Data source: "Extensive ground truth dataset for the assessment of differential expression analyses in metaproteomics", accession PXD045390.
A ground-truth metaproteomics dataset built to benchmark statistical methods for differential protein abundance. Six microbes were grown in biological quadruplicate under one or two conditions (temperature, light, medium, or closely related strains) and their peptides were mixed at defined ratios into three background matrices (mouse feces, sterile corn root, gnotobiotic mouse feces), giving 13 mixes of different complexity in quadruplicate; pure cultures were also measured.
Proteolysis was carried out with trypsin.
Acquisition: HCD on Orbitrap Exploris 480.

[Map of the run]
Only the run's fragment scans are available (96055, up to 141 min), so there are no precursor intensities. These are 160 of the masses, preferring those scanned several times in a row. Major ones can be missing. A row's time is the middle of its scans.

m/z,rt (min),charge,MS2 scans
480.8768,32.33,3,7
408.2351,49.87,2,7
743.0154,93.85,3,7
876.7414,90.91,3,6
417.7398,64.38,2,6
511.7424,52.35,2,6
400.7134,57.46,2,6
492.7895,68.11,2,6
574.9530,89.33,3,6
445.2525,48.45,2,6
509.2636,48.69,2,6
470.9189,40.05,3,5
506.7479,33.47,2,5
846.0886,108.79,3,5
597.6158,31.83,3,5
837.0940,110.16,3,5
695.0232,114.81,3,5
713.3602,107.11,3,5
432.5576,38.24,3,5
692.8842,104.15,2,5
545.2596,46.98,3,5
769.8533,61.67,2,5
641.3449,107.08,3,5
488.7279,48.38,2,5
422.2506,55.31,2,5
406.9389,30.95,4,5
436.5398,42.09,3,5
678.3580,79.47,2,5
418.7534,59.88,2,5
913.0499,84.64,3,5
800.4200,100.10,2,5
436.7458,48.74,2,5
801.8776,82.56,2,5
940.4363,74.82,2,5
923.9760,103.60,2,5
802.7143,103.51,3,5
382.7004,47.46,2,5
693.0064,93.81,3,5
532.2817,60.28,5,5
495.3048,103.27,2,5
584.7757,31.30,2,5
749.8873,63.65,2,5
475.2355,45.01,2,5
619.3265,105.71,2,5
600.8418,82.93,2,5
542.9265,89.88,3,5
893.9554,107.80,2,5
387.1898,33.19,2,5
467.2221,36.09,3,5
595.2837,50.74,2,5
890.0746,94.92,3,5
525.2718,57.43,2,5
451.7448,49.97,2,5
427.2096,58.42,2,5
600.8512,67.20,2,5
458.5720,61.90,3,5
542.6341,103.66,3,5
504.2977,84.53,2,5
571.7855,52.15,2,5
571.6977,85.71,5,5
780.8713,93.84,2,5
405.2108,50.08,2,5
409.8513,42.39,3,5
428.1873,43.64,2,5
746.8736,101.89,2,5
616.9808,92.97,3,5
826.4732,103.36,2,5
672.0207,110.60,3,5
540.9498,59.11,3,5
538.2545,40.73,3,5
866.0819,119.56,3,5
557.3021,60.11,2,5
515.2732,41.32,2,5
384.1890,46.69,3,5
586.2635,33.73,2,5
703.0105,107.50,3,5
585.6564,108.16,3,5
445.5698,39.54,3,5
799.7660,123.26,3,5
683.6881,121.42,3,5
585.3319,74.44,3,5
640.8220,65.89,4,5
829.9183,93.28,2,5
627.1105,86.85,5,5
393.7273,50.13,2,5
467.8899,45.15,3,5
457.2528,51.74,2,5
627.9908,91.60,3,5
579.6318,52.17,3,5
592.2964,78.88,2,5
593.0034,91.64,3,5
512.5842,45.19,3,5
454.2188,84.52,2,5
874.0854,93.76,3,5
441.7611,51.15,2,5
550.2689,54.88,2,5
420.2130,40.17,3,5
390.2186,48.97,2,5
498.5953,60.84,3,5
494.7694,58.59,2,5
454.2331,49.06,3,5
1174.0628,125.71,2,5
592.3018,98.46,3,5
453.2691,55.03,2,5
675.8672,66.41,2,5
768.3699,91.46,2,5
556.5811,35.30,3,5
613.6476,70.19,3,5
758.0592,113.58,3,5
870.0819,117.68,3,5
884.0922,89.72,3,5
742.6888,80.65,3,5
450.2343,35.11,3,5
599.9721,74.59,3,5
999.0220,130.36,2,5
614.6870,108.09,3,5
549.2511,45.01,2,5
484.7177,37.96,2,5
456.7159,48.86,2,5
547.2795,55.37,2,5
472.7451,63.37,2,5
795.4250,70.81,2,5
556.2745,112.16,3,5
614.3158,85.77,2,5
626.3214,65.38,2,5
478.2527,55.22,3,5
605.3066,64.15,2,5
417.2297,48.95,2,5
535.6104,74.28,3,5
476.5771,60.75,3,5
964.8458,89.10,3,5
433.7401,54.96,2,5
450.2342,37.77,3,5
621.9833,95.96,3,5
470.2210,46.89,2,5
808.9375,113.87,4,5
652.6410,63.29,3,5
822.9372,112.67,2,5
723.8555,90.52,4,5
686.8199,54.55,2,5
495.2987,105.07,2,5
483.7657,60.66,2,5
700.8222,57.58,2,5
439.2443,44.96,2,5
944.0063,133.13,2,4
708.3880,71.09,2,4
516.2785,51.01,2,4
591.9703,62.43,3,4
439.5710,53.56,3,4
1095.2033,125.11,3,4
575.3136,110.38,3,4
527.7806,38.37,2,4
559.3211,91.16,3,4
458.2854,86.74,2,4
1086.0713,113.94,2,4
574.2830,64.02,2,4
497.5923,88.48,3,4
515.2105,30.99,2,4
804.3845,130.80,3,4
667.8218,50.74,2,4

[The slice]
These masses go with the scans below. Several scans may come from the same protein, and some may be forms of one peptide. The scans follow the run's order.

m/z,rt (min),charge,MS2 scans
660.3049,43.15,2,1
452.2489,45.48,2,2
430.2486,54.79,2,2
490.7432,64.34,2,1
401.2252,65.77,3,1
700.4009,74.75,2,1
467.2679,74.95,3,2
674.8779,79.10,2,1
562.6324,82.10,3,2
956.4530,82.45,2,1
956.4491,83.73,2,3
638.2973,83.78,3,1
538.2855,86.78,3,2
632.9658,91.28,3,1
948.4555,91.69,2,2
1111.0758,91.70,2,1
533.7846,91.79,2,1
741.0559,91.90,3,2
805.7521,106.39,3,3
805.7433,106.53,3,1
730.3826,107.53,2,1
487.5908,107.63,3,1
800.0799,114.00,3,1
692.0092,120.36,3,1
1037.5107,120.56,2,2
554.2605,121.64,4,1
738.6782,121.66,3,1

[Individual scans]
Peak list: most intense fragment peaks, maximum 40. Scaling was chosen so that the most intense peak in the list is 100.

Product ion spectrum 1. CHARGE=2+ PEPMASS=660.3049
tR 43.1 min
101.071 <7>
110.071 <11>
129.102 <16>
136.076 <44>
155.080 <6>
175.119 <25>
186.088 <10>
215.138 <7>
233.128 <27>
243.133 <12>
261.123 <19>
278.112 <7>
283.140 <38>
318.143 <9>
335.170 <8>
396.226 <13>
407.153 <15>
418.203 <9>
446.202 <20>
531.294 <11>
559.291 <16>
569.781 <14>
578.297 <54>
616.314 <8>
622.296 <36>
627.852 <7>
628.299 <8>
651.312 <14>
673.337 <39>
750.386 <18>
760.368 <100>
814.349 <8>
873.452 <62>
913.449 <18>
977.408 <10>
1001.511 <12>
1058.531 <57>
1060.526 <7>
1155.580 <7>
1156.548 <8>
Interpretation: YGGEYKGFNER, 0.99
Fragment ions: 175.12 -> y1 | 418.20 -> y3 | 622.30 -> y5 | 750.39 -> y6 | 913.45 -> y7 | 1156.55 -> y10 | 278.11 -> b3 | 407.15 -> b4 | 136.08 -> Y immonium

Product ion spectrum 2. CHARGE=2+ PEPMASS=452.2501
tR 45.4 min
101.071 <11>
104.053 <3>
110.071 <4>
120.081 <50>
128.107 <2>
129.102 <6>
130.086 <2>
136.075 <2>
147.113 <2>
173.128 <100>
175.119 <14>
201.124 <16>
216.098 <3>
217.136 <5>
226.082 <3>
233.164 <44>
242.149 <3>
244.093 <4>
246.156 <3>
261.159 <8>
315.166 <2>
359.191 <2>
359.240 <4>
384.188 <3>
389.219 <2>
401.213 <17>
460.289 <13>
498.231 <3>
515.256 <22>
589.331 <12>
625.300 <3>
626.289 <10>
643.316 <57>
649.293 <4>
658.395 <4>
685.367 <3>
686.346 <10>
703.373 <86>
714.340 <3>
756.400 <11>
Interpretation: SINETLAR, 0.99
Fragment ions: 175.12 -> y1 | 246.16 -> y2 | 359.24 -> y3 | 460.29 -> y4 | 589.33 -> y5 | 703.37 -> y6 | 201.12 -> b2 | 315.17 -> b3 | 685.37 -> y6-H2O | 686.35 -> y6-NH3 | 173.13 -> a2 | 216.10 -> int(NE-CO) | 226.08 -> int(NE-H2O) | 244.09 -> int(NE)
Another precursor seems to contribute: FLQNPER [z=2] - 261.16 -> b2 | 389.22 -> b3 | 401.21 -> y3 | 515.26 -> y4 | 643.32 -> y5 | 756.40 -> y6

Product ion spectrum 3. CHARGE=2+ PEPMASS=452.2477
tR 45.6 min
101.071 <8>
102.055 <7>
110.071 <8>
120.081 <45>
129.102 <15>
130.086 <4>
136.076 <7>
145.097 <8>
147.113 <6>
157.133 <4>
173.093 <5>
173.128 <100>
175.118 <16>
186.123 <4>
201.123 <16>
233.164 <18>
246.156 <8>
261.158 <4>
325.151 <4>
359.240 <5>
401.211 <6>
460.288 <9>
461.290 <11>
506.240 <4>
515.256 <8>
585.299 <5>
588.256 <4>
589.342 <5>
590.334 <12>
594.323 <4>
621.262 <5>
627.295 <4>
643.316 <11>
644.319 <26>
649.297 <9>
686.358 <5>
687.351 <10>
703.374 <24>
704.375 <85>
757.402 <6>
The same precursor as scan 2 and at about the same time. The peaks in common include that scan's b2, y1, y2, y3, y4 and y6.
Interpretation: SINETLAR, 0.99
Fragment ions: 175.12 -> y1 | 246.16 -> y2 | 359.24 -> y3 | 460.29 -> y4 | 703.37 -> y6 | 201.12 -> b2 | 173.13 -> a2 | 102.06 -> E immonium

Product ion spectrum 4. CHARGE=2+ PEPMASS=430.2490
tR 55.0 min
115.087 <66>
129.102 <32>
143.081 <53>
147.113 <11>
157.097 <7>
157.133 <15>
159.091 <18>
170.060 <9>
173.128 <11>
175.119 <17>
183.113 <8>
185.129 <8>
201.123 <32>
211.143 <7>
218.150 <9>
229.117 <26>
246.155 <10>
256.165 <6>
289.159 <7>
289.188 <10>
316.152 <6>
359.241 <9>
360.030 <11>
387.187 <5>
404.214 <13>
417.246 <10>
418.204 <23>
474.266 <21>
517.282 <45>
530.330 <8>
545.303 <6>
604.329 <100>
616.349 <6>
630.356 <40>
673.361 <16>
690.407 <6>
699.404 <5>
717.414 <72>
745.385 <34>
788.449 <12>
Interpretation: AALSLDAAK, 0.99
Fragment ions: 147.11 -> y1 | 218.15 -> y2 | 289.19 -> y3 | 404.21 -> y4 | 604.33 -> y6 | 717.41 -> y7 | 788.45 -> y8 | 143.08 -> b2 | 256.17 -> b3 | 129.10 -> y1-H2O | 201.12 -> y2-NH3 | 387.19 -> y4-NH3 | 699.40 -> y7-H2O | 115.09 -> a2 | 157.13 -> int(AL-CO) | 185.13 -> int(AL) | 229.12 -> int(LD) | 316.15 -> int(SLD)

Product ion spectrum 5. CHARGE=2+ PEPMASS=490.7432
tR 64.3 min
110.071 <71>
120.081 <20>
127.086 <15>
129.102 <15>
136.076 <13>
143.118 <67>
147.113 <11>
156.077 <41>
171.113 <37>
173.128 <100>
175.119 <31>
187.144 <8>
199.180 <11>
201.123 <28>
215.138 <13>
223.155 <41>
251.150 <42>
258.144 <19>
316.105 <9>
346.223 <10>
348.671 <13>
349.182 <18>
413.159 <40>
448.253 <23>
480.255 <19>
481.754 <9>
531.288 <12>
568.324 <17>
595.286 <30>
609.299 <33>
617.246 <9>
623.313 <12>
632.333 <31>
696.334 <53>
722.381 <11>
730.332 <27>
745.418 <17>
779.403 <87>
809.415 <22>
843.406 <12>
Interpretation: HLLGFPC(+57.02)H, 0.99
Fragment ions: 156.08 -> y1 | 316.11 -> y2 | 413.16 -> y3 | 617.25 -> y5 | 730.33 -> y6 | 251.15 -> b2 | 568.32 -> b5 | 346.22 -> b3-H2O | 223.16 -> a2 | 110.07 -> H immonium | 120.08 -> F immonium
Another precursor seems to contribute: GLLTM(+15.99)VSSR [z=2] - 171.11 -> b2 | 175.12 -> y1 | 349.18 -> y3 | 448.25 -> y4 | 595.29 -> y5 | 696.33 -> y6 | 809.42 -> y7

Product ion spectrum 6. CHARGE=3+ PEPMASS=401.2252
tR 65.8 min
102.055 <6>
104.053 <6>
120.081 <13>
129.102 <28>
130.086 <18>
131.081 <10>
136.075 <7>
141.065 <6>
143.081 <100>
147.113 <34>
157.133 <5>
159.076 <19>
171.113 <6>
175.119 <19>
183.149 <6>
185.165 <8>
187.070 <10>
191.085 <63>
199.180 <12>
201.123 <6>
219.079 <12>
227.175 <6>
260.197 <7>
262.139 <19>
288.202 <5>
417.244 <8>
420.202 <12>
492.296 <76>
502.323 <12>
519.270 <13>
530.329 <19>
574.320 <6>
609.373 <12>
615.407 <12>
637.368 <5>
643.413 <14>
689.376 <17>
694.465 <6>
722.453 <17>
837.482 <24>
Interpretation: SMPLREIIDK, 0.90
Fragment ions: 147.11 -> y1 | 262.14 -> y2 | 492.30 -> y8(2+) | 219.08 -> b2 | 129.10 -> y1-H2O | 130.09 -> y1-NH3 | 519.27 -> b9-H2O(2+) | 191.09 -> a2 | 609.37 -> int(PLREI) | 722.45 -> int(PLREII) | 102.06 -> E immonium | 104.05 -> M immonium

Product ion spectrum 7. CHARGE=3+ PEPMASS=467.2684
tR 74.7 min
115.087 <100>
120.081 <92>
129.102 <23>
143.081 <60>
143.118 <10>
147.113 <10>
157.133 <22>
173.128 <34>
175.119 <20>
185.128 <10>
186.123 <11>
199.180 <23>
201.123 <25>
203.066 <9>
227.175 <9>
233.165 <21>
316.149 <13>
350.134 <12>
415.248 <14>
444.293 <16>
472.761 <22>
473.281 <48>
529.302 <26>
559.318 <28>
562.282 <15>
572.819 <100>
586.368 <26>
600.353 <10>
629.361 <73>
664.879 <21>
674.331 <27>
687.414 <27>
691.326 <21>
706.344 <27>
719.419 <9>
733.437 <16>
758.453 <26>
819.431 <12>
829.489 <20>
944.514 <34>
Against scan 4, this peptide measures about 540.30 Da heavier. Shared peaks include that scan's b2. Shifted by that mass: scan 4's y1 to 687.41 (y6 here), y2 to 758.45 (y7 here), y3 to 829.49 (y8 here), y4 to 944.51 (y9 here).
Interpretation: AALSLDAAKDVVAR, 0.99
Fragment ions: 175.12 -> y1 | 444.29 -> y4 | 559.32 -> y5 | 687.41 -> y6 | 758.45 -> y7 | 829.49 -> y8 | 415.25 -> y8(2+) | 944.51 -> y9 | 472.76 -> y9(2+) | 529.30 -> y10(2+) | 572.82 -> y11(2+) | 629.36 -> y12(2+) | 664.88 -> y13(2+) | 143.08 -> b2 | 115.09 -> a2 | 157.13 -> int(AL-CO) | 173.13 -> int(LS-CO) | 185.13 -> int(AL) | 201.12 -> int(LS) | 316.15 -> int(SLD)
Another precursor seems to contribute: SDFLALNR [z=2] - 203.07 -> b2 | 350.13 -> b3 | 473.28 -> y4 | 586.37 -> y5 | 733.44 -> y6

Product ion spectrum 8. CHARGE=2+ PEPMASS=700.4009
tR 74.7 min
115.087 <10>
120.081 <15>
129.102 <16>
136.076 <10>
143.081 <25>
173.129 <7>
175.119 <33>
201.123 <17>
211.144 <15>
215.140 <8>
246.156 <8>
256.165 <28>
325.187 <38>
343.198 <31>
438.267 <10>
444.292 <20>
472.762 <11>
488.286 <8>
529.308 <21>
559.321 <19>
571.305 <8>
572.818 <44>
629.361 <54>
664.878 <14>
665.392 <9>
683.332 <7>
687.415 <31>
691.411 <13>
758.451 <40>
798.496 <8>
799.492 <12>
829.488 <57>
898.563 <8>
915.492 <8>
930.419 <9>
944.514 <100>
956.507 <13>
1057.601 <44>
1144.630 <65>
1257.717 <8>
Same neutral mass as scan 7, in a different charge state and at about the same time. The peaks in common include that scan's y7, y8, y9, y9(2+), y10(2+), y11(2+), y12(2+) and y13(2+).
Interpretation: AALSLDAAKDVVAR, 0.99
Fragment ions: 175.12 -> y1 | 246.16 -> y2 | 444.29 -> y4 | 559.32 -> y5 | 687.42 -> y6 | 758.45 -> y7 | 829.49 -> y8 | 944.51 -> y9 | 472.76 -> y9(2+) | 1057.60 -> y10 | 529.31 -> y10(2+) | 1144.63 -> y11 | 572.82 -> y11(2+) | 1257.72 -> y12 | 629.36 -> y12(2+) | 664.88 -> y13(2+) | 143.08 -> b2 | 256.17 -> b3 | 343.20 -> b4 | 571.31 -> b6 | 956.51 -> b10 | 325.19 -> b4-H2O | 438.27 -> b5-H2O | 115.09 -> a2 | 173.13 -> int(LS-CO) | 201.12 -> int(LS)

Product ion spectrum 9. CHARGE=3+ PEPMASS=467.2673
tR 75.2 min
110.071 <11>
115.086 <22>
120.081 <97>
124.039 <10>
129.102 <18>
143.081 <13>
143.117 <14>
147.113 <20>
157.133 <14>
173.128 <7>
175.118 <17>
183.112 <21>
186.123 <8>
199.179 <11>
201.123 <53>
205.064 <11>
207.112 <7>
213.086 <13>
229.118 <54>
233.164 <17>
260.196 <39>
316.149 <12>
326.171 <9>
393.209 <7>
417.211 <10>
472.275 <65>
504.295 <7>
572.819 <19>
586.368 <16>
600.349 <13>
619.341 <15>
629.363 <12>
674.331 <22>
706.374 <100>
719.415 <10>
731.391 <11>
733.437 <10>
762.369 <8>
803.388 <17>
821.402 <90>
Same precursor as scan 7 and at about the same time. Recurring here: scan 7's b2, y1, y11(2+) and y12(2+).
Interpretation: AALSLDAAKDVVAR, 0.60
Fragment ions: 175.12 -> y1 | 572.82 -> y11(2+) | 629.36 -> y12(2+) | 143.08 -> b2 | 115.09 -> a2
Another precursor seems to contribute: LDSFPDIK [z=2] - 147.11 -> y1 | 229.12 -> b2 | 260.20 -> y2 | 316.15 -> b3 | 472.28 -> y4 | 619.34 -> y5 | 706.37 -> y6 | 821.40 -> y7

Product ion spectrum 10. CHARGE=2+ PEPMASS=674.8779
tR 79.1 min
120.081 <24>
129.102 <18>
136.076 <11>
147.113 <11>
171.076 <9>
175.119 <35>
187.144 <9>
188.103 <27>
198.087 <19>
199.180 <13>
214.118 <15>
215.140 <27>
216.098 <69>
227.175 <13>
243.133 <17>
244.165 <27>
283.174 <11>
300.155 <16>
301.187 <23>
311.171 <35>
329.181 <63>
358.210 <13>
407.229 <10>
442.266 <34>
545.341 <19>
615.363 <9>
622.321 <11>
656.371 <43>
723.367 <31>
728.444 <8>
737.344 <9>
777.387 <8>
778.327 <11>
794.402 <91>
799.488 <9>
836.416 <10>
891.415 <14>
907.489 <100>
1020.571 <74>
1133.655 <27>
Interpretation: NTLLIATTNYPK, 0.99
Fragment ions: 147.11 -> y1 | 244.17 -> y2 | 407.23 -> y3 | 622.32 -> y5 | 723.37 -> y6 | 794.40 -> y7 | 907.49 -> y8 | 1020.57 -> y9 | 1133.66 -> y10 | 216.10 -> b2 | 329.18 -> b3 | 442.27 -> b4 | 129.10 -> y1-H2O | 198.09 -> b2-H2O | 311.17 -> b3-H2O | 188.10 -> a2 | 301.19 -> a3 | 187.14 -> int(TL-CO) | 199.18 -> int(LL-CO) | 215.14 -> int(TL) | 227.18 -> int(LL) | 136.08 -> Y immonium

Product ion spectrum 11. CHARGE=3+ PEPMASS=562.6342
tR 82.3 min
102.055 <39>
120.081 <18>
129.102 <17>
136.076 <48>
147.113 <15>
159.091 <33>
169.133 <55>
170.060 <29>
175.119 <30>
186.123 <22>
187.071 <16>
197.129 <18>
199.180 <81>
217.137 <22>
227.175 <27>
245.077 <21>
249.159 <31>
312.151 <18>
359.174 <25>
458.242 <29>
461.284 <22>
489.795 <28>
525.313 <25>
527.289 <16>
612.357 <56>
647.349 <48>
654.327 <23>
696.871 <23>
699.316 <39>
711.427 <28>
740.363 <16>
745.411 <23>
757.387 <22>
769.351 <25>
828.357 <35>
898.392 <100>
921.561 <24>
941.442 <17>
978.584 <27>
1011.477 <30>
Interpretation: YIQLDPHALGSSSLGK, 0.55
Fragment ions: 147.11 -> y1 | 527.29 -> y11(2+) | 129.10 -> y1-H2O | 186.12 -> y2-H2O | 696.87 -> y14-NH3(2+) | 249.16 -> a2 | 136.08 -> Y immonium
Another precursor seems to contribute: IMNVIGEPVDEAGPLVTAHKR [z=4] - 175.12 -> y1 | 359.17 -> b3 | 458.24 -> b4 | 612.36 -> y5 | 711.43 -> y6 | 757.39 -> b7 | 921.56 -> y8 | 978.58 -> y9

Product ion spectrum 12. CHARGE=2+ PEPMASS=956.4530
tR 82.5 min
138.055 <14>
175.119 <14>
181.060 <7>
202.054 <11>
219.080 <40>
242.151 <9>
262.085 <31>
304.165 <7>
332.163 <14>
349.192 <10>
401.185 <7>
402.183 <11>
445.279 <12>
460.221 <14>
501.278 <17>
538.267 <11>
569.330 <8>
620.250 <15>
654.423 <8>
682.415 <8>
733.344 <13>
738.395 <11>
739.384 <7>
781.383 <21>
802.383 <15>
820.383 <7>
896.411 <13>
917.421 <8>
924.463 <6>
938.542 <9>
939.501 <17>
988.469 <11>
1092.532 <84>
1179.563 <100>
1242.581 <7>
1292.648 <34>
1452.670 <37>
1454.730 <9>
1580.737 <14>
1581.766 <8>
Interpretation: AM(+15.99)IQC(+57.02)ISPVDGSVYAER, 0.99
Fragment ions: 175.12 -> y1 | 304.17 -> y2 | 538.27 -> y4 | 781.38 -> y7 | 896.41 -> y8 | 1092.53 -> y10 | 1179.56 -> y11 | 1292.65 -> y12 | 1452.67 -> y13 | 1580.74 -> y14 | 219.08 -> b2 | 332.16 -> b3 | 460.22 -> b4 | 620.25 -> b5 | 733.34 -> b6 | 917.42 -> b8 | 242.15 -> int(IQ) | 402.18 -> int(IQC(+57.02))

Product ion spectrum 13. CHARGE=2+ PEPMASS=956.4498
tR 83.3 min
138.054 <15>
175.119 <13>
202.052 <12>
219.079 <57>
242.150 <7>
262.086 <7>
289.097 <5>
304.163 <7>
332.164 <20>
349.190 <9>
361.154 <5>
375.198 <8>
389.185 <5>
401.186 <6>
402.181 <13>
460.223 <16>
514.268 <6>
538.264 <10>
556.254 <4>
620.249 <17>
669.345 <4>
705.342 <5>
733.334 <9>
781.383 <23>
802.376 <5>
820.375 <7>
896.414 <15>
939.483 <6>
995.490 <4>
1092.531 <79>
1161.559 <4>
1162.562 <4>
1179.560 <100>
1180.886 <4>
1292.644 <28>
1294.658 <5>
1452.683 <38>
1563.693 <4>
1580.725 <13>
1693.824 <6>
Same precursor as scan 12. Recurring here: that scan's y4, y7, y8, y10, y11, y12, y13 and y14.
Interpretation: AM(+15.99)IQC(+57.02)ISPVDGSVYAER, 0.99
Fragment ions: 175.12 -> y1 | 304.16 -> y2 | 375.20 -> y3 | 538.26 -> y4 | 781.38 -> y7 | 896.41 -> y8 | 995.49 -> y9 | 1092.53 -> y10 | 1179.56 -> y11 | 1292.64 -> y12 | 1452.68 -> y13 | 1580.73 -> y14 | 1693.82 -> y15 | 219.08 -> b2 | 332.16 -> b3 | 460.22 -> b4 | 620.25 -> b5 | 733.33 -> b6 | 820.38 -> b7 | 1161.56 -> y11-H2O | 1563.69 -> y14-NH3 | 556.25 -> b5-CH4SO | 705.34 -> a6 | 242.15 -> int(IQ) | 289.10 -> int(QC(+57.02)) | 361.15 -> int(C(+57.02)IS) | 389.19 -> int(M(+15.99)IQ) | 402.18 -> int(IQC(+57.02)) | 1162.56 -> y11-H2O iso1

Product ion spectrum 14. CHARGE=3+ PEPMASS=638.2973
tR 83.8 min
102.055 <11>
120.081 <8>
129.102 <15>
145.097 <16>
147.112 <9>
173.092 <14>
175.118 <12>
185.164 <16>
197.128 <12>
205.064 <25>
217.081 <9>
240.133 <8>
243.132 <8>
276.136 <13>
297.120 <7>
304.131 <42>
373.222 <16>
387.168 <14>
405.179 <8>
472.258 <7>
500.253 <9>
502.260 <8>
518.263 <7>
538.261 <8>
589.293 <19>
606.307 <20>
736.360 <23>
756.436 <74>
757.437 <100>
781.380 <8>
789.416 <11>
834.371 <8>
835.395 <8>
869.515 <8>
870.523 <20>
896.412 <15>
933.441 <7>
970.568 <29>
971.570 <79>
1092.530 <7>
Compared with scan 12, this peptide measures about 0.98 Da heavier. Shared peaks include that scan's y1, y4, y7, y8 and y10.
Interpretation: AM(+15.99)IQ(+0.98)C(+57.02)ISPVDGSVYAER, 0.60; or AM(+15.99)IQC(+57.02)ISPVDGSVYAER with an M+1 precursor, 0.10
The 1 Da shift has two readings: isotope or deamidation.
Fragment ions (best match): 175.12 -> y1 | 538.26 -> y4 | 781.38 -> y7 | 896.41 -> y8 | 1092.53 -> y10 | 102.06 -> E immonium

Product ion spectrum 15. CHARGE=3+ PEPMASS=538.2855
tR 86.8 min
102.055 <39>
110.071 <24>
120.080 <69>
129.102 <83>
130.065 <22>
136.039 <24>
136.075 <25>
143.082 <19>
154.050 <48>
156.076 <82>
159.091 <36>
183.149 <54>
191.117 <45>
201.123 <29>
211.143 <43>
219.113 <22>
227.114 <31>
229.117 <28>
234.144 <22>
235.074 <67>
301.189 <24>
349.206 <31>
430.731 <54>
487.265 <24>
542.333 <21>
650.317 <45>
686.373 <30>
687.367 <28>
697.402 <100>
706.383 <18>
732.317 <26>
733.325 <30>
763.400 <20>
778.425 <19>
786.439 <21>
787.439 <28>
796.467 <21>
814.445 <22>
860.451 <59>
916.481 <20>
Interpretation: IDPTATVEGTDVIGPK, 0.60
Fragment ions: 301.19 -> y3 | 786.44 -> y8 | 229.12 -> b2 | 129.10 -> y1-H2O | 201.12 -> a2 | 102.06 -> E immonium

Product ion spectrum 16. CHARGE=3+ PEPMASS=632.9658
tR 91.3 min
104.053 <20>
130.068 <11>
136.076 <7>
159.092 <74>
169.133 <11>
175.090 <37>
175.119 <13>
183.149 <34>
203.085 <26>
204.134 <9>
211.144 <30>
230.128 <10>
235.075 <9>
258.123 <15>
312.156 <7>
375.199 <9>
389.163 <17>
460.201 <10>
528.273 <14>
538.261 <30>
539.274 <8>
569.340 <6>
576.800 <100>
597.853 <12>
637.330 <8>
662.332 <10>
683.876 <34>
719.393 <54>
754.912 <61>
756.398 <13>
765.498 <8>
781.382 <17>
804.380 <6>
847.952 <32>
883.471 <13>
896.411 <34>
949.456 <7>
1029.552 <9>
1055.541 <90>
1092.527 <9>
Interpretation: AMIQC(+57.02)ISPVDGSVYAER with an M+1 precursor, 0.45; or AMIQ(+0.98)C(+57.02)ISPVDGSVYAER, 0.45
The 1 Da shift has two readings: isotope or deamidation.
Fragment ions (best match): 175.12 -> y1 | 375.20 -> y3 | 538.26 -> y4 | 637.33 -> y5 | 781.38 -> y7 | 896.41 -> y8 | 1092.53 -> y10 | 203.09 -> b2 | 804.38 -> b7 | 175.09 -> a2 | 312.16 -> int(PVD) | 104.05 -> M immonium | 136.08 -> Y immonium

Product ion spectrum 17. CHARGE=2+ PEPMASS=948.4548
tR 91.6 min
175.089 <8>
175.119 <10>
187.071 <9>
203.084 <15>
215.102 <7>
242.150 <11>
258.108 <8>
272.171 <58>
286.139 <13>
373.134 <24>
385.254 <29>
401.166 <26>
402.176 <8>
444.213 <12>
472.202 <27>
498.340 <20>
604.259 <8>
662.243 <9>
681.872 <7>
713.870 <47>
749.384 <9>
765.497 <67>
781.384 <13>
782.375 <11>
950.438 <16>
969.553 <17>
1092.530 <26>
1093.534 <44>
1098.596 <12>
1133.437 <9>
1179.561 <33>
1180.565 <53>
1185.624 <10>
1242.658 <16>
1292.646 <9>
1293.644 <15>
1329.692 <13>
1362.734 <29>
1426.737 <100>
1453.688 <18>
Against scan 13, this peptide measures about 15.99 Da lighter. Shared peaks include that scan's y1, y7, y10, y11 and y12. Shifted by that mass: scan 13's b2 to 203.08, b5 to 604.26.
Interpretation: AMIQC(+57.02)ISPVDGSVYAER, 0.90
Fragment ions: 175.12 -> y1 | 781.38 -> y7 | 1092.53 -> y10 | 1179.56 -> y11 | 1292.65 -> y12 | 203.08 -> b2 | 604.26 -> b5 | 175.09 -> a2

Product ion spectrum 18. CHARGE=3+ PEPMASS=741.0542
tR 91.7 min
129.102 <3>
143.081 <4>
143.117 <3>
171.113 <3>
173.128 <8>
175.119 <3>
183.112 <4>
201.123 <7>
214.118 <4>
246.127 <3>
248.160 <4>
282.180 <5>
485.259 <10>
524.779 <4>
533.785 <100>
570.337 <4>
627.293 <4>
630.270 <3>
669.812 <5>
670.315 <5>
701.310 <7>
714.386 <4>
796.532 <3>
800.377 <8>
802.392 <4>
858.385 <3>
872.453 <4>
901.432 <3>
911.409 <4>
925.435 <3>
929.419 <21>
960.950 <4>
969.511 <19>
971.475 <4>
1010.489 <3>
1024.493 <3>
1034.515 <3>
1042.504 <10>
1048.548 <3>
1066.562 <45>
Interpretation: AAAATDEAVEIIPPGTGSPAQVR, 0.99
Fragment ions: 175.12 -> y1 | 570.34 -> y5 | 714.39 -> y7 | 872.45 -> y9 | 969.51 -> y10 | 485.26 -> y10(2+) | 1066.56 -> y11 | 533.79 -> y11(2+) | 143.08 -> b2 | 214.12 -> b3 | 630.27 -> b7 | 701.31 -> b8 | 800.38 -> b9 | 929.42 -> b10 | 1042.50 -> b11 | 1048.55 -> y11-H2O | 524.78 -> y11-H2O(2+) | 911.41 -> b10-H2O | 1024.49 -> b11-H2O | 143.12 -> int(AV-CO) | 171.11 -> int(AV)

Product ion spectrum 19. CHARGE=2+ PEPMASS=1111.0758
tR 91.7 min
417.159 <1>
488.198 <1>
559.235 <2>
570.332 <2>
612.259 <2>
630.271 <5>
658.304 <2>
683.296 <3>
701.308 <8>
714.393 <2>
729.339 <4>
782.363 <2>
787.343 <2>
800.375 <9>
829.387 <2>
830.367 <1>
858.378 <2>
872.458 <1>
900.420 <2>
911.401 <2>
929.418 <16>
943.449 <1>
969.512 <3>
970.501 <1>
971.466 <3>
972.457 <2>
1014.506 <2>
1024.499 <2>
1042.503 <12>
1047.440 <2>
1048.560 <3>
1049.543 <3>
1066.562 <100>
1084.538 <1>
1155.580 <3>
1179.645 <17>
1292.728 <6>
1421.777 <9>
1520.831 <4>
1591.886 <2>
Same neutral mass as scan 18, in a different charge state and at about the same time. The peaks in common include scan 18's b9, b10, b11, y5, y7, y9, y10 and y11.
Interpretation: AAAATDEAVEIIPPGTGSPAQVR, 0.90
Fragment ions: 570.33 -> y5 | 714.39 -> y7 | 872.46 -> y9 | 969.51 -> y10 | 1066.56 -> y11 | 1179.65 -> y12 | 1292.73 -> y13 | 1421.78 -> y14 | 1520.83 -> y15 | 1591.89 -> y16 | 630.27 -> b7 | 701.31 -> b8 | 800.38 -> b9 | 929.42 -> b10 | 1042.50 -> b11 | 1155.58 -> b12 | 1048.56 -> y11-H2O | 1049.54 -> y11-NH3 | 612.26 -> b7-H2O | 683.30 -> b8-H2O | 782.36 -> b9-H2O | 911.40 -> b10-H2O | 1024.50 -> b11-H2O | 1014.51 -> a11 | 417.16 -> int(ATDE)

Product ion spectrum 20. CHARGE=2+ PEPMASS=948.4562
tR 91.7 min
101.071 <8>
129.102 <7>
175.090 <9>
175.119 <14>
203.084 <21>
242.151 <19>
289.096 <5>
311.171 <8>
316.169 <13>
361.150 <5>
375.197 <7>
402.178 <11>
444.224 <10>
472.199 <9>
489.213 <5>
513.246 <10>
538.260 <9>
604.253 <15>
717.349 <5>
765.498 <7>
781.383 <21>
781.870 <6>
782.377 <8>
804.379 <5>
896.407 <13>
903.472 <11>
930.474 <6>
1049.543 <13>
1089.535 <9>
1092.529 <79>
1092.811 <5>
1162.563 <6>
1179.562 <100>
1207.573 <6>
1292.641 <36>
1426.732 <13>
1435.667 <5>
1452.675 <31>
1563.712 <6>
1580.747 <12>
The same precursor as scan 17 and at about the same time. Recurring here: that scan's b2, b5, y1, y7, y10, y11 and y12.
Interpretation: AMIQC(+57.02)ISPVDGSVYAER, 0.99
Fragment ions: 175.12 -> y1 | 375.20 -> y3 | 538.26 -> y4 | 781.38 -> y7 | 896.41 -> y8 | 1092.53 -> y10 | 1179.56 -> y11 | 1292.64 -> y12 | 1452.68 -> y13 | 1580.75 -> y14 | 203.08 -> b2 | 316.17 -> b3 | 444.22 -> b4 | 604.25 -> b5 | 717.35 -> b6 | 804.38 -> b7 | 1435.67 -> y13-NH3 | 1563.71 -> y14-NH3 | 781.87 -> y14-H2O(2+) | 175.09 -> a2 | 242.15 -> int(IQ) | 289.10 -> int(QC(+57.02)) | 361.15 -> int(C(+57.02)IS) | 402.18 -> int(IQC(+57.02)) | 489.21 -> int(QC(+57.02)IS) | 101.07 -> Q immonium | 782.38 -> y14-H2O(2+) iso1

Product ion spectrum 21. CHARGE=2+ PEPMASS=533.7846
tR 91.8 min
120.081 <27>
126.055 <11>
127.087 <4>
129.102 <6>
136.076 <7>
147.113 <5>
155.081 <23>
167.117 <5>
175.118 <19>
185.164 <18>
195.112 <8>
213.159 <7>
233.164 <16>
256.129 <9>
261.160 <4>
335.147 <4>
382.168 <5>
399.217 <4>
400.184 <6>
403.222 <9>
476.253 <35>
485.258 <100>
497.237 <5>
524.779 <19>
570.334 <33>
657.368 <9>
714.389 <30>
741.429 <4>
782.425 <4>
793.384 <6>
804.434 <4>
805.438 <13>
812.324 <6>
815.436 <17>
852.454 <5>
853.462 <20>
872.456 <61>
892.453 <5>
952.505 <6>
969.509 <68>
Against scan 19, this peptide measures about 1154.58 Da lighter. The peaks in common include scan 19's y5, y7, y9 and y10.
Interpretation: PPGTGSPAQVR, 0.99
Fragment ions: 175.12 -> y1 | 570.33 -> y5 | 657.37 -> y6 | 714.39 -> y7 | 815.44 -> y8 | 872.46 -> y9 | 969.51 -> y10 | 485.26 -> y10(2+) | 195.11 -> b2 | 497.24 -> b6 | 793.38 -> b9 | 892.45 -> b10 | 399.22 -> y8-H2O(2+) | 476.25 -> y10-H2O(2+) | 167.12 -> a2 | 524.78 -> p-H2O(2+) | 127.09 -> int(PG-CO) | 155.08 -> int(PG) | 256.13 -> int(PGT) | 400.18 -> int(PGTGS)

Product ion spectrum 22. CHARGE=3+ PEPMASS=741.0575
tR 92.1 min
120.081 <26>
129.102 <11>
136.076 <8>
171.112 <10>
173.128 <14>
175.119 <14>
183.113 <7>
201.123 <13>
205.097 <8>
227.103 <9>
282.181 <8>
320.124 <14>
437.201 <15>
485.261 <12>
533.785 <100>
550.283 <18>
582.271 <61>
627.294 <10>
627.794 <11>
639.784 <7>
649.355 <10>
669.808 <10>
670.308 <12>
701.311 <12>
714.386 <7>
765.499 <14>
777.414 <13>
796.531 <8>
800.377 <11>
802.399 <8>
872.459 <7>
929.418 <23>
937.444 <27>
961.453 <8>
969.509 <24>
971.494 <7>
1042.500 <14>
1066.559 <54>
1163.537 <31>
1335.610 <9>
The same precursor as scan 18 and at about the same time. The peaks in common include that scan's b11, y1, y7, y9, y10, y10(2+), y11 and y11(2+).
Interpretation: AAAATDEAVEIIPPGTGSPAQVR, 0.90
Fragment ions: 175.12 -> y1 | 714.39 -> y7 | 872.46 -> y9 | 969.51 -> y10 | 485.26 -> y10(2+) | 1066.56 -> y11 | 533.79 -> y11(2+) | 701.31 -> b8 | 800.38 -> b9 | 929.42 -> b10 | 1042.50 -> b11 | 171.11 -> int(AV)

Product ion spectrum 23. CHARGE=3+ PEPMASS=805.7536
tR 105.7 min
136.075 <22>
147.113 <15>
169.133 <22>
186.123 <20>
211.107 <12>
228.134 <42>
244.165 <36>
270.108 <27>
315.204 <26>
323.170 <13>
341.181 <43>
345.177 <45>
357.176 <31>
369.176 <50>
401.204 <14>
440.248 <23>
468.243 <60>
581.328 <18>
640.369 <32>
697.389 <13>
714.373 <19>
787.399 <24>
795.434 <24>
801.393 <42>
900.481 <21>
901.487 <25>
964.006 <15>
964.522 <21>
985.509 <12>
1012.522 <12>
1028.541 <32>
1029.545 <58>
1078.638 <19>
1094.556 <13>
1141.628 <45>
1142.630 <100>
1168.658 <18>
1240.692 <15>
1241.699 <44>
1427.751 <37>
Interpretation: LNEMSDVVVPELAWQM(+15.99)GRPVK with an M+1 precursor, 0.75
Fragment ions: 147.11 -> y1 | 1427.75 -> y12 | 714.37 -> y12(2+) | 964.01 -> y17(2+) | 228.13 -> b2 | 357.18 -> b3 | 211.11 -> b2-NH3

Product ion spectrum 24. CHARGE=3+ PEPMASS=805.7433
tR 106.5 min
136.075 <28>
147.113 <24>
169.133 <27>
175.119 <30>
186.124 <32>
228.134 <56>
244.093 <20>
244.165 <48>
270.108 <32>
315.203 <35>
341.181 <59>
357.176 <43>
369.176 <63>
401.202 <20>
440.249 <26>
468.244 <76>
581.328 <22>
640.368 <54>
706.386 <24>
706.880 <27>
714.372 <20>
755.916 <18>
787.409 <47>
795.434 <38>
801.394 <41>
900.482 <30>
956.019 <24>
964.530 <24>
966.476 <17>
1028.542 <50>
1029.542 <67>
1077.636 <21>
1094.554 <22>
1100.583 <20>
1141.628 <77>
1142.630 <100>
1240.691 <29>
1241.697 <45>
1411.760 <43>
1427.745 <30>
Interpretation: LNEM(+15.99)SDVVVPELAWQMGRPVK with an M+1 precursor, 0.85
Fragment ions: 147.11 -> y1 | 1411.76 -> y12 | 706.39 -> y12(2+) | 755.92 -> y13(2+) | 956.02 -> y17(2+) | 1029.54 -> y18(2+) | 228.13 -> b2 | 357.18 -> b3

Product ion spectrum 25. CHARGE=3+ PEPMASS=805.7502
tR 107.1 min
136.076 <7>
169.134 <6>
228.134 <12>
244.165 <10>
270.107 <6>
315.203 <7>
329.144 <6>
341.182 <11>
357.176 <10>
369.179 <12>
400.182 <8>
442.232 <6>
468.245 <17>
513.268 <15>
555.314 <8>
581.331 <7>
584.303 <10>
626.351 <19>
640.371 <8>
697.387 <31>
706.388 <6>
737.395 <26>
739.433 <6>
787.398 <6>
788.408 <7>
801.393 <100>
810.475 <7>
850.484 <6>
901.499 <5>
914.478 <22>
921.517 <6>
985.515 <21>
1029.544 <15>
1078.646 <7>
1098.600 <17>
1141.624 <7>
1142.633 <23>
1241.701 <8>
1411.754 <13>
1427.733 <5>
Interpretation: LNEM(+15.99)SDVVVPELAWQMGRPVK with an M+1 precursor, 0.25
Fragment ions: 1411.75 -> y12 | 706.39 -> y12(2+) | 1029.54 -> y18(2+) | 228.13 -> b2 | 357.18 -> b3 | 697.39 -> y12-H2O(2+)

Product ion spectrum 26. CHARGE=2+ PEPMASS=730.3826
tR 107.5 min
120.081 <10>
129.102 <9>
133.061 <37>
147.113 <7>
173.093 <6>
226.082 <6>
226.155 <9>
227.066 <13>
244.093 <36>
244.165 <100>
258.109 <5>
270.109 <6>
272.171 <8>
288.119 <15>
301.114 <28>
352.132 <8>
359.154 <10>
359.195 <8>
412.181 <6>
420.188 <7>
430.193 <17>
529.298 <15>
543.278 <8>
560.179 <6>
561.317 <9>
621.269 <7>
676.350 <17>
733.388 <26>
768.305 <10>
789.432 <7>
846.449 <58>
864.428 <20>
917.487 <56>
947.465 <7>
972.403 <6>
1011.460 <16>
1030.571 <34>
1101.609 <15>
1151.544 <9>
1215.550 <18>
Interpretation: ATDAALAGIDLLC(+57.02)R, 0.99
Fragment ions: 561.32 -> y4 | 676.35 -> y5 | 789.43 -> y6 | 846.45 -> y7 | 917.49 -> y8 | 1030.57 -> y9 | 1101.61 -> y10 | 173.09 -> b2 | 288.12 -> b3 | 359.15 -> b4 | 430.19 -> b5 | 543.28 -> b6 | 270.11 -> b3-H2O | 412.18 -> b5-H2O | 258.11 -> int(DAA)
Another precursor seems to contribute: DQGFM(+15.99)MGFGIDPK [z=2] - 147.11 -> y1 | 244.09 -> b2 | 244.17 -> y2 | 301.11 -> b3 | 359.20 -> y3 | 529.30 -> y5 | 733.39 -> y7 | 864.43 -> y8 | 1011.46 -> y9 | 1215.55 -> y11

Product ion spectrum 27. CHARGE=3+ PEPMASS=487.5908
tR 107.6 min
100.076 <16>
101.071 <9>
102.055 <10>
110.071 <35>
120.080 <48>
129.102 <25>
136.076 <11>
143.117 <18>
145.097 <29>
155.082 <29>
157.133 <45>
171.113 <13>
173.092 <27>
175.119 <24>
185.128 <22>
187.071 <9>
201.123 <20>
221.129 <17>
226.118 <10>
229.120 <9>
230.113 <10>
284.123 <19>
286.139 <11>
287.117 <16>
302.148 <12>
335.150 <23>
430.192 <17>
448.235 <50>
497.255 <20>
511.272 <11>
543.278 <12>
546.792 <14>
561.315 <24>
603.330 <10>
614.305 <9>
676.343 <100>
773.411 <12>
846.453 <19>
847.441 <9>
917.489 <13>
Interpretation: ATDAALAGIDLLC(+57.02)R with an M+1 precursor, 0.99
Fragment ions: 175.12 -> y1 | 335.15 -> y2 | 448.24 -> y3 | 561.32 -> y4 | 676.34 -> y5 | 846.45 -> y7 | 917.49 -> y8 | 173.09 -> b2 | 430.19 -> b5 | 543.28 -> b6 | 155.08 -> b2-H2O | 145.10 -> a2 | 143.12 -> int(GI-CO) | 157.13 -> int(AL-CO) | 171.11 -> int(GI) | 185.13 -> int(AL) | 187.07 -> int(DA) | 201.12 -> int(ID-CO) | 229.12 -> int(ID) | 286.14 -> int(GID)

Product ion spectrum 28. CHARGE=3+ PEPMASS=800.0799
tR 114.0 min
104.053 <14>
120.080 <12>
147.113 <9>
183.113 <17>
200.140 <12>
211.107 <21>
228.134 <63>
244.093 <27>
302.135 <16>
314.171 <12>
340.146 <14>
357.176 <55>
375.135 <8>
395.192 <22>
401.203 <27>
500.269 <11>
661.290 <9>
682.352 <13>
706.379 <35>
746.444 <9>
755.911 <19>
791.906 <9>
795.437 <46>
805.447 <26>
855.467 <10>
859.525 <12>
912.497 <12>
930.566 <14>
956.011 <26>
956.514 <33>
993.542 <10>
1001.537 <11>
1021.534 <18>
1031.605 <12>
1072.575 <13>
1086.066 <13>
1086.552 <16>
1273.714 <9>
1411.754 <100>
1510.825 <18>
Interpretation: LNEMSDVVVPELAWQMGRPVK, 0.99
Fragment ions: 147.11 -> y1 | 1001.54 -> y8 | 1072.58 -> y9 | 1411.75 -> y12 | 706.38 -> y12(2+) | 1510.83 -> y13 | 755.91 -> y13(2+) | 805.45 -> y14(2+) | 912.50 -> y16(2+) | 956.01 -> y17(2+) | 1021.53 -> y18(2+) | 1086.07 -> y19(2+) | 228.13 -> b2 | 357.18 -> b3 | 211.11 -> b2-NH3 | 340.15 -> b3-NH3 | 200.14 -> a2 | 244.09 -> int(NE) | 302.14 -> int(SDV) | 314.17 -> int(DVV) | 375.14 -> int(NEM) | 401.20 -> int(SDVV) | 104.05 -> M immonium | 956.51 -> y17(2+) iso1

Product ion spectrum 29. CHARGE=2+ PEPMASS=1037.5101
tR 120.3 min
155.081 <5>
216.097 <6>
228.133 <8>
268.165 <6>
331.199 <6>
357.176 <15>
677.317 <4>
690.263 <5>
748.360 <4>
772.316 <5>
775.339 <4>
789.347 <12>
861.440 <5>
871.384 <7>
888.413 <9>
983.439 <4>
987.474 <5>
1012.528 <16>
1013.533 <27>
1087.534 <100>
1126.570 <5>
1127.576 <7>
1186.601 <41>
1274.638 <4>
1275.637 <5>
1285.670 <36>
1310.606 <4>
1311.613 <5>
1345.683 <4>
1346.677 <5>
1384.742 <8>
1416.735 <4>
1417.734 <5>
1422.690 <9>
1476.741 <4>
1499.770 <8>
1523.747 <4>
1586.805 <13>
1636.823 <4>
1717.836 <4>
Against scan 28, the neutral mass is about 324.21 Da lighter. The peaks in common include that scan's b2 and b3. Shifted by that mass: that scan's y8 to 677.32 (y5 here), y9 to 748.36 (y6 here), y12 to 1087.53 (y9 here), y13 to 1186.60 (y10 here).
Interpretation: LNEMSDVVVPELAWQMGR, 0.99
Fragment ions: 677.32 -> y5 | 748.36 -> y6 | 861.44 -> y7 | 1087.53 -> y9 | 1186.60 -> y10 | 1285.67 -> y11 | 1384.74 -> y12 | 1499.77 -> y13 | 1586.81 -> y14 | 1717.84 -> y15 | 228.13 -> b2 | 357.18 -> b3 | 789.35 -> b7 | 888.41 -> b8 | 987.47 -> b9 | 772.32 -> b7-NH3 | 871.38 -> b8-NH3

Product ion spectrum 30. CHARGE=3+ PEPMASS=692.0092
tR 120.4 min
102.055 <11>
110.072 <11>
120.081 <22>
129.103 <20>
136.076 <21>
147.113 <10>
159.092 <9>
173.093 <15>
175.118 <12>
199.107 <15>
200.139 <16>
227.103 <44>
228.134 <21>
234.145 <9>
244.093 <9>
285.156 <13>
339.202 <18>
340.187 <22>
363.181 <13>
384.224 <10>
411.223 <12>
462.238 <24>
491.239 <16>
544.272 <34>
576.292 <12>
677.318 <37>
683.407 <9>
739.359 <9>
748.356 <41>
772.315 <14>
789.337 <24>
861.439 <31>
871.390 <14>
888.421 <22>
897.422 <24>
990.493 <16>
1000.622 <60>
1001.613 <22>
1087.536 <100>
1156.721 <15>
The same neutral mass as scan 29, at another charge and at about the same time. Shared peaks include scan 29's b2, b7, b8, y5, y6, y7 and y9.
Interpretation: LNEMSDVVVPELAWQMGR, 0.99
Fragment ions: 175.12 -> y1 | 363.18 -> y3 | 491.24 -> y4 | 677.32 -> y5 | 748.36 -> y6 | 861.44 -> y7 | 1087.54 -> y9 | 544.27 -> y9(2+) | 228.13 -> b2 | 789.34 -> b7 | 888.42 -> b8 | 772.32 -> b7-NH3 | 871.39 -> b8-NH3 | 200.14 -> a2 | 199.11 -> int(PE-CO) | 227.10 -> int(PE) | 244.09 -> int(NE) | 340.19 -> int(PEL) | 411.22 -> int(PELA) | 102.06 -> E immonium | 159.09 -> W immonium

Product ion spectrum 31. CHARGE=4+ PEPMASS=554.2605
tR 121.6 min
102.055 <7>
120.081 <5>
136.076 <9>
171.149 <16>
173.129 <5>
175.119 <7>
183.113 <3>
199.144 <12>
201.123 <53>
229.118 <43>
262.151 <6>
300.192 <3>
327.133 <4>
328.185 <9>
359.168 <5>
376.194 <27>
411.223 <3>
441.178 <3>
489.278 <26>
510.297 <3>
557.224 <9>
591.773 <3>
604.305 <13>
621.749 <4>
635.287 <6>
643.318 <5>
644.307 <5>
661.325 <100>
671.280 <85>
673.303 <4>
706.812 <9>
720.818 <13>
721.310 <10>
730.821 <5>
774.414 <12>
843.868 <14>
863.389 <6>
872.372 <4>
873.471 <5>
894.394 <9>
Interpretation: VEVMTPEDHMGDVIGDLNSR, 0.99
Fragment ions: 175.12 -> y1 | 262.15 -> y2 | 376.19 -> y3 | 489.28 -> y4 | 604.31 -> y5 | 661.33 -> y6 | 774.41 -> y7 | 873.47 -> y8 | 229.12 -> b2 | 328.19 -> b3 | 671.28 -> b12(2+) | 720.82 -> b13(2+) | 359.17 -> y3-NH3 | 643.32 -> y6-H2O | 644.31 -> y6-NH3 | 201.12 -> a2 | 300.19 -> a3 | 102.06 -> E immonium

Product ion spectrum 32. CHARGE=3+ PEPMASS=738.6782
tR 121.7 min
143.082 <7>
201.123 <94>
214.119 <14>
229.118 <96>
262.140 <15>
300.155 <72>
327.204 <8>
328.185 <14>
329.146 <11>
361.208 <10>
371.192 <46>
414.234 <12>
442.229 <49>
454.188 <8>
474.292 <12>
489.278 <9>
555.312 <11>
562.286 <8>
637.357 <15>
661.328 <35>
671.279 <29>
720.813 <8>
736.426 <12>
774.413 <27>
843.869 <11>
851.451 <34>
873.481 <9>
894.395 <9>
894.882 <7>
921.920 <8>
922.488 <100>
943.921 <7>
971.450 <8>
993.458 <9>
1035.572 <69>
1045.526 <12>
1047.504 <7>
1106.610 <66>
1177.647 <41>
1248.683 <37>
The same neutral mass as scan 31, in a different charge state and at about the same time. Recurring here: that scan's b2, b3, b12(2+), b13(2+), y4, y6, y7 and y8.
Interpretation: VEVMTPEDHMGDVIGDLNSR, 0.90
Fragment ions: 489.28 -> y4 | 661.33 -> y6 | 774.41 -> y7 | 873.48 -> y8 | 1045.53 -> y10 | 943.92 -> y17(2+) | 993.46 -> y18(2+) | 229.12 -> b2 | 328.19 -> b3 | 671.28 -> b12(2+) | 720.81 -> b13(2+) | 201.12 -> a2
Another precursor seems to contribute: DIAAAIADVYLVDK [z=2] - 262.14 -> y2 | 300.16 -> b3 | 361.21 -> y3 | 371.19 -> b4 | 442.23 -> b5 | 474.29 -> y4 | 555.31 -> b6 | 637.36 -> y5 | 736.43 -> y6 | 851.45 -> y7 | 922.49 -> y8 | 1035.57 -> y9 | 1106.61 -> y10 | 1177.65 -> y11 | 1248.68 -> y12

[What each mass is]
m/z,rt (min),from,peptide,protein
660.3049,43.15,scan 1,YGGEYKGFNER,Aldehyde dehydrogenase (Q1MDZ5)
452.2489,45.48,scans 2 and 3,SINETLAR,secD
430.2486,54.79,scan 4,AALSLDAAK,Aldehyde dehydrogenase (Q1MDZ5)
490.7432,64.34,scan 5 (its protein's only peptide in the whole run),HLLGFPC(+57.02)H,CbtB-domain containing protein (Q1MCE4) (rests on one peptide)
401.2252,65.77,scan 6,SMPLREIIDK,secD
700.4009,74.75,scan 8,AALSLDAAKDVVAR,Aldehyde dehydrogenase (Q1MDZ5)
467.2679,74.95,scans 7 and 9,AALSLDAAKDVVAR,Aldehyde dehydrogenase (Q1MDZ5)
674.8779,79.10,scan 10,NTLLIATTNYPK,AAA family ATPase protein (Q1MH88)
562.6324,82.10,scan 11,YIQLDPHALGSSSLGK (uncertain),"AAA family ATPase protein (Q1MH88), if the peptide is right"
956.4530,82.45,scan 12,AM(+15.99)IQC(+57.02)ISPVDGSVYAER,Aldehyde dehydrogenase (Q1MDZ5)
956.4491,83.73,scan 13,AM(+15.99)IQC(+57.02)ISPVDGSVYAER,Aldehyde dehydrogenase (Q1MDZ5)
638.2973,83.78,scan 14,AM(+15.99)IQ(+0.98)C(+57.02)ISPVDGSVYAER (uncertain),"Aldehyde dehydrogenase (Q1MDZ5), if the peptide is right"
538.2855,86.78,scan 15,IDPTATVEGTDVIGPK (uncertain),"secD, if the peptide is right"
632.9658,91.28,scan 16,AMIQC(+57.02)ISPVDGSVYAER with an M+1 precursor (uncertain),Aldehyde dehydrogenase (Q1MDZ5)
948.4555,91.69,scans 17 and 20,AMIQC(+57.02)ISPVDGSVYAER,Aldehyde dehydrogenase (Q1MDZ5)
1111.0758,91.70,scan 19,AAAATDEAVEIIPPGTGSPAQVR,secD
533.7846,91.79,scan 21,PPGTGSPAQVR,secD
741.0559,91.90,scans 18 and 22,AAAATDEAVEIIPPGTGSPAQVR,secD
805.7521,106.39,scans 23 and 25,LNEMSDVVVPELAWQM(+15.99)GRPVK with an M+1 precursor (uncertain),"Aldehyde dehydrogenase (Q1MDZ5), if the peptide is right"
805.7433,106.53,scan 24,LNEM(+15.99)SDVVVPELAWQMGRPVK with an M+1 precursor,Aldehyde dehydrogenase (Q1MDZ5)
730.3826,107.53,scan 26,ATDAALAGIDLLC(+57.02)R,AAA family ATPase protein (Q1MH88)
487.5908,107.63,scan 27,ATDAALAGIDLLC(+57.02)R with an M+1 precursor,AAA family ATPase protein (Q1MH88)
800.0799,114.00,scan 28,LNEMSDVVVPELAWQMGRPVK,Aldehyde dehydrogenase (Q1MDZ5)
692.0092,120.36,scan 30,LNEMSDVVVPELAWQMGR,Aldehyde dehydrogenase (Q1MDZ5)
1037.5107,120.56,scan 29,LNEMSDVVVPELAWQMGR,Aldehyde dehydrogenase (Q1MDZ5)
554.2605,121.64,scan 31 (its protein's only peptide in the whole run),VEVMTPEDHMGDVIGDLNSR,"Elongation factor G, chloroplastic (A0A2K3E076) (rests on one peptide)"
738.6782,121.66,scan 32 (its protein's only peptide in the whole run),VEVMTPEDHMGDVIGDLNSR,"Elongation factor G, chloroplastic (A0A2K3E076) (rests on one peptide)"

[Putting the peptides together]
- Scans 1, 4, 7, 8, 12, 13, 16, 17, 20, 24, 28, 29 and 30: 6 peptides of Aldehyde dehydrogenase (RL3345, Q1MDZ5, Rhizobium johnstonii). These scans cover residues 2-32 and 59-90 of its 461 residues. Scans 9, 14, 23 and 25 may belong here too.
- Scans 2, 3, 6, 18, 19, 21 and 22: 4 peptides of Multifunctional fusion protein (secD, Q1MLH9, Rhizobium johnstonii). These scans cover residues 747-764 and 826-848 of its 853 residues. Scan 15 may belong here too.
- Scans 10, 26 and 27: 2 peptides of AAA family ATPase protein (RL2186, Q1MH88, Rhizobium johnstonii). These scans cover residues 156-169 and 173-184 of its 292 residues. Scan 11 may belong here too.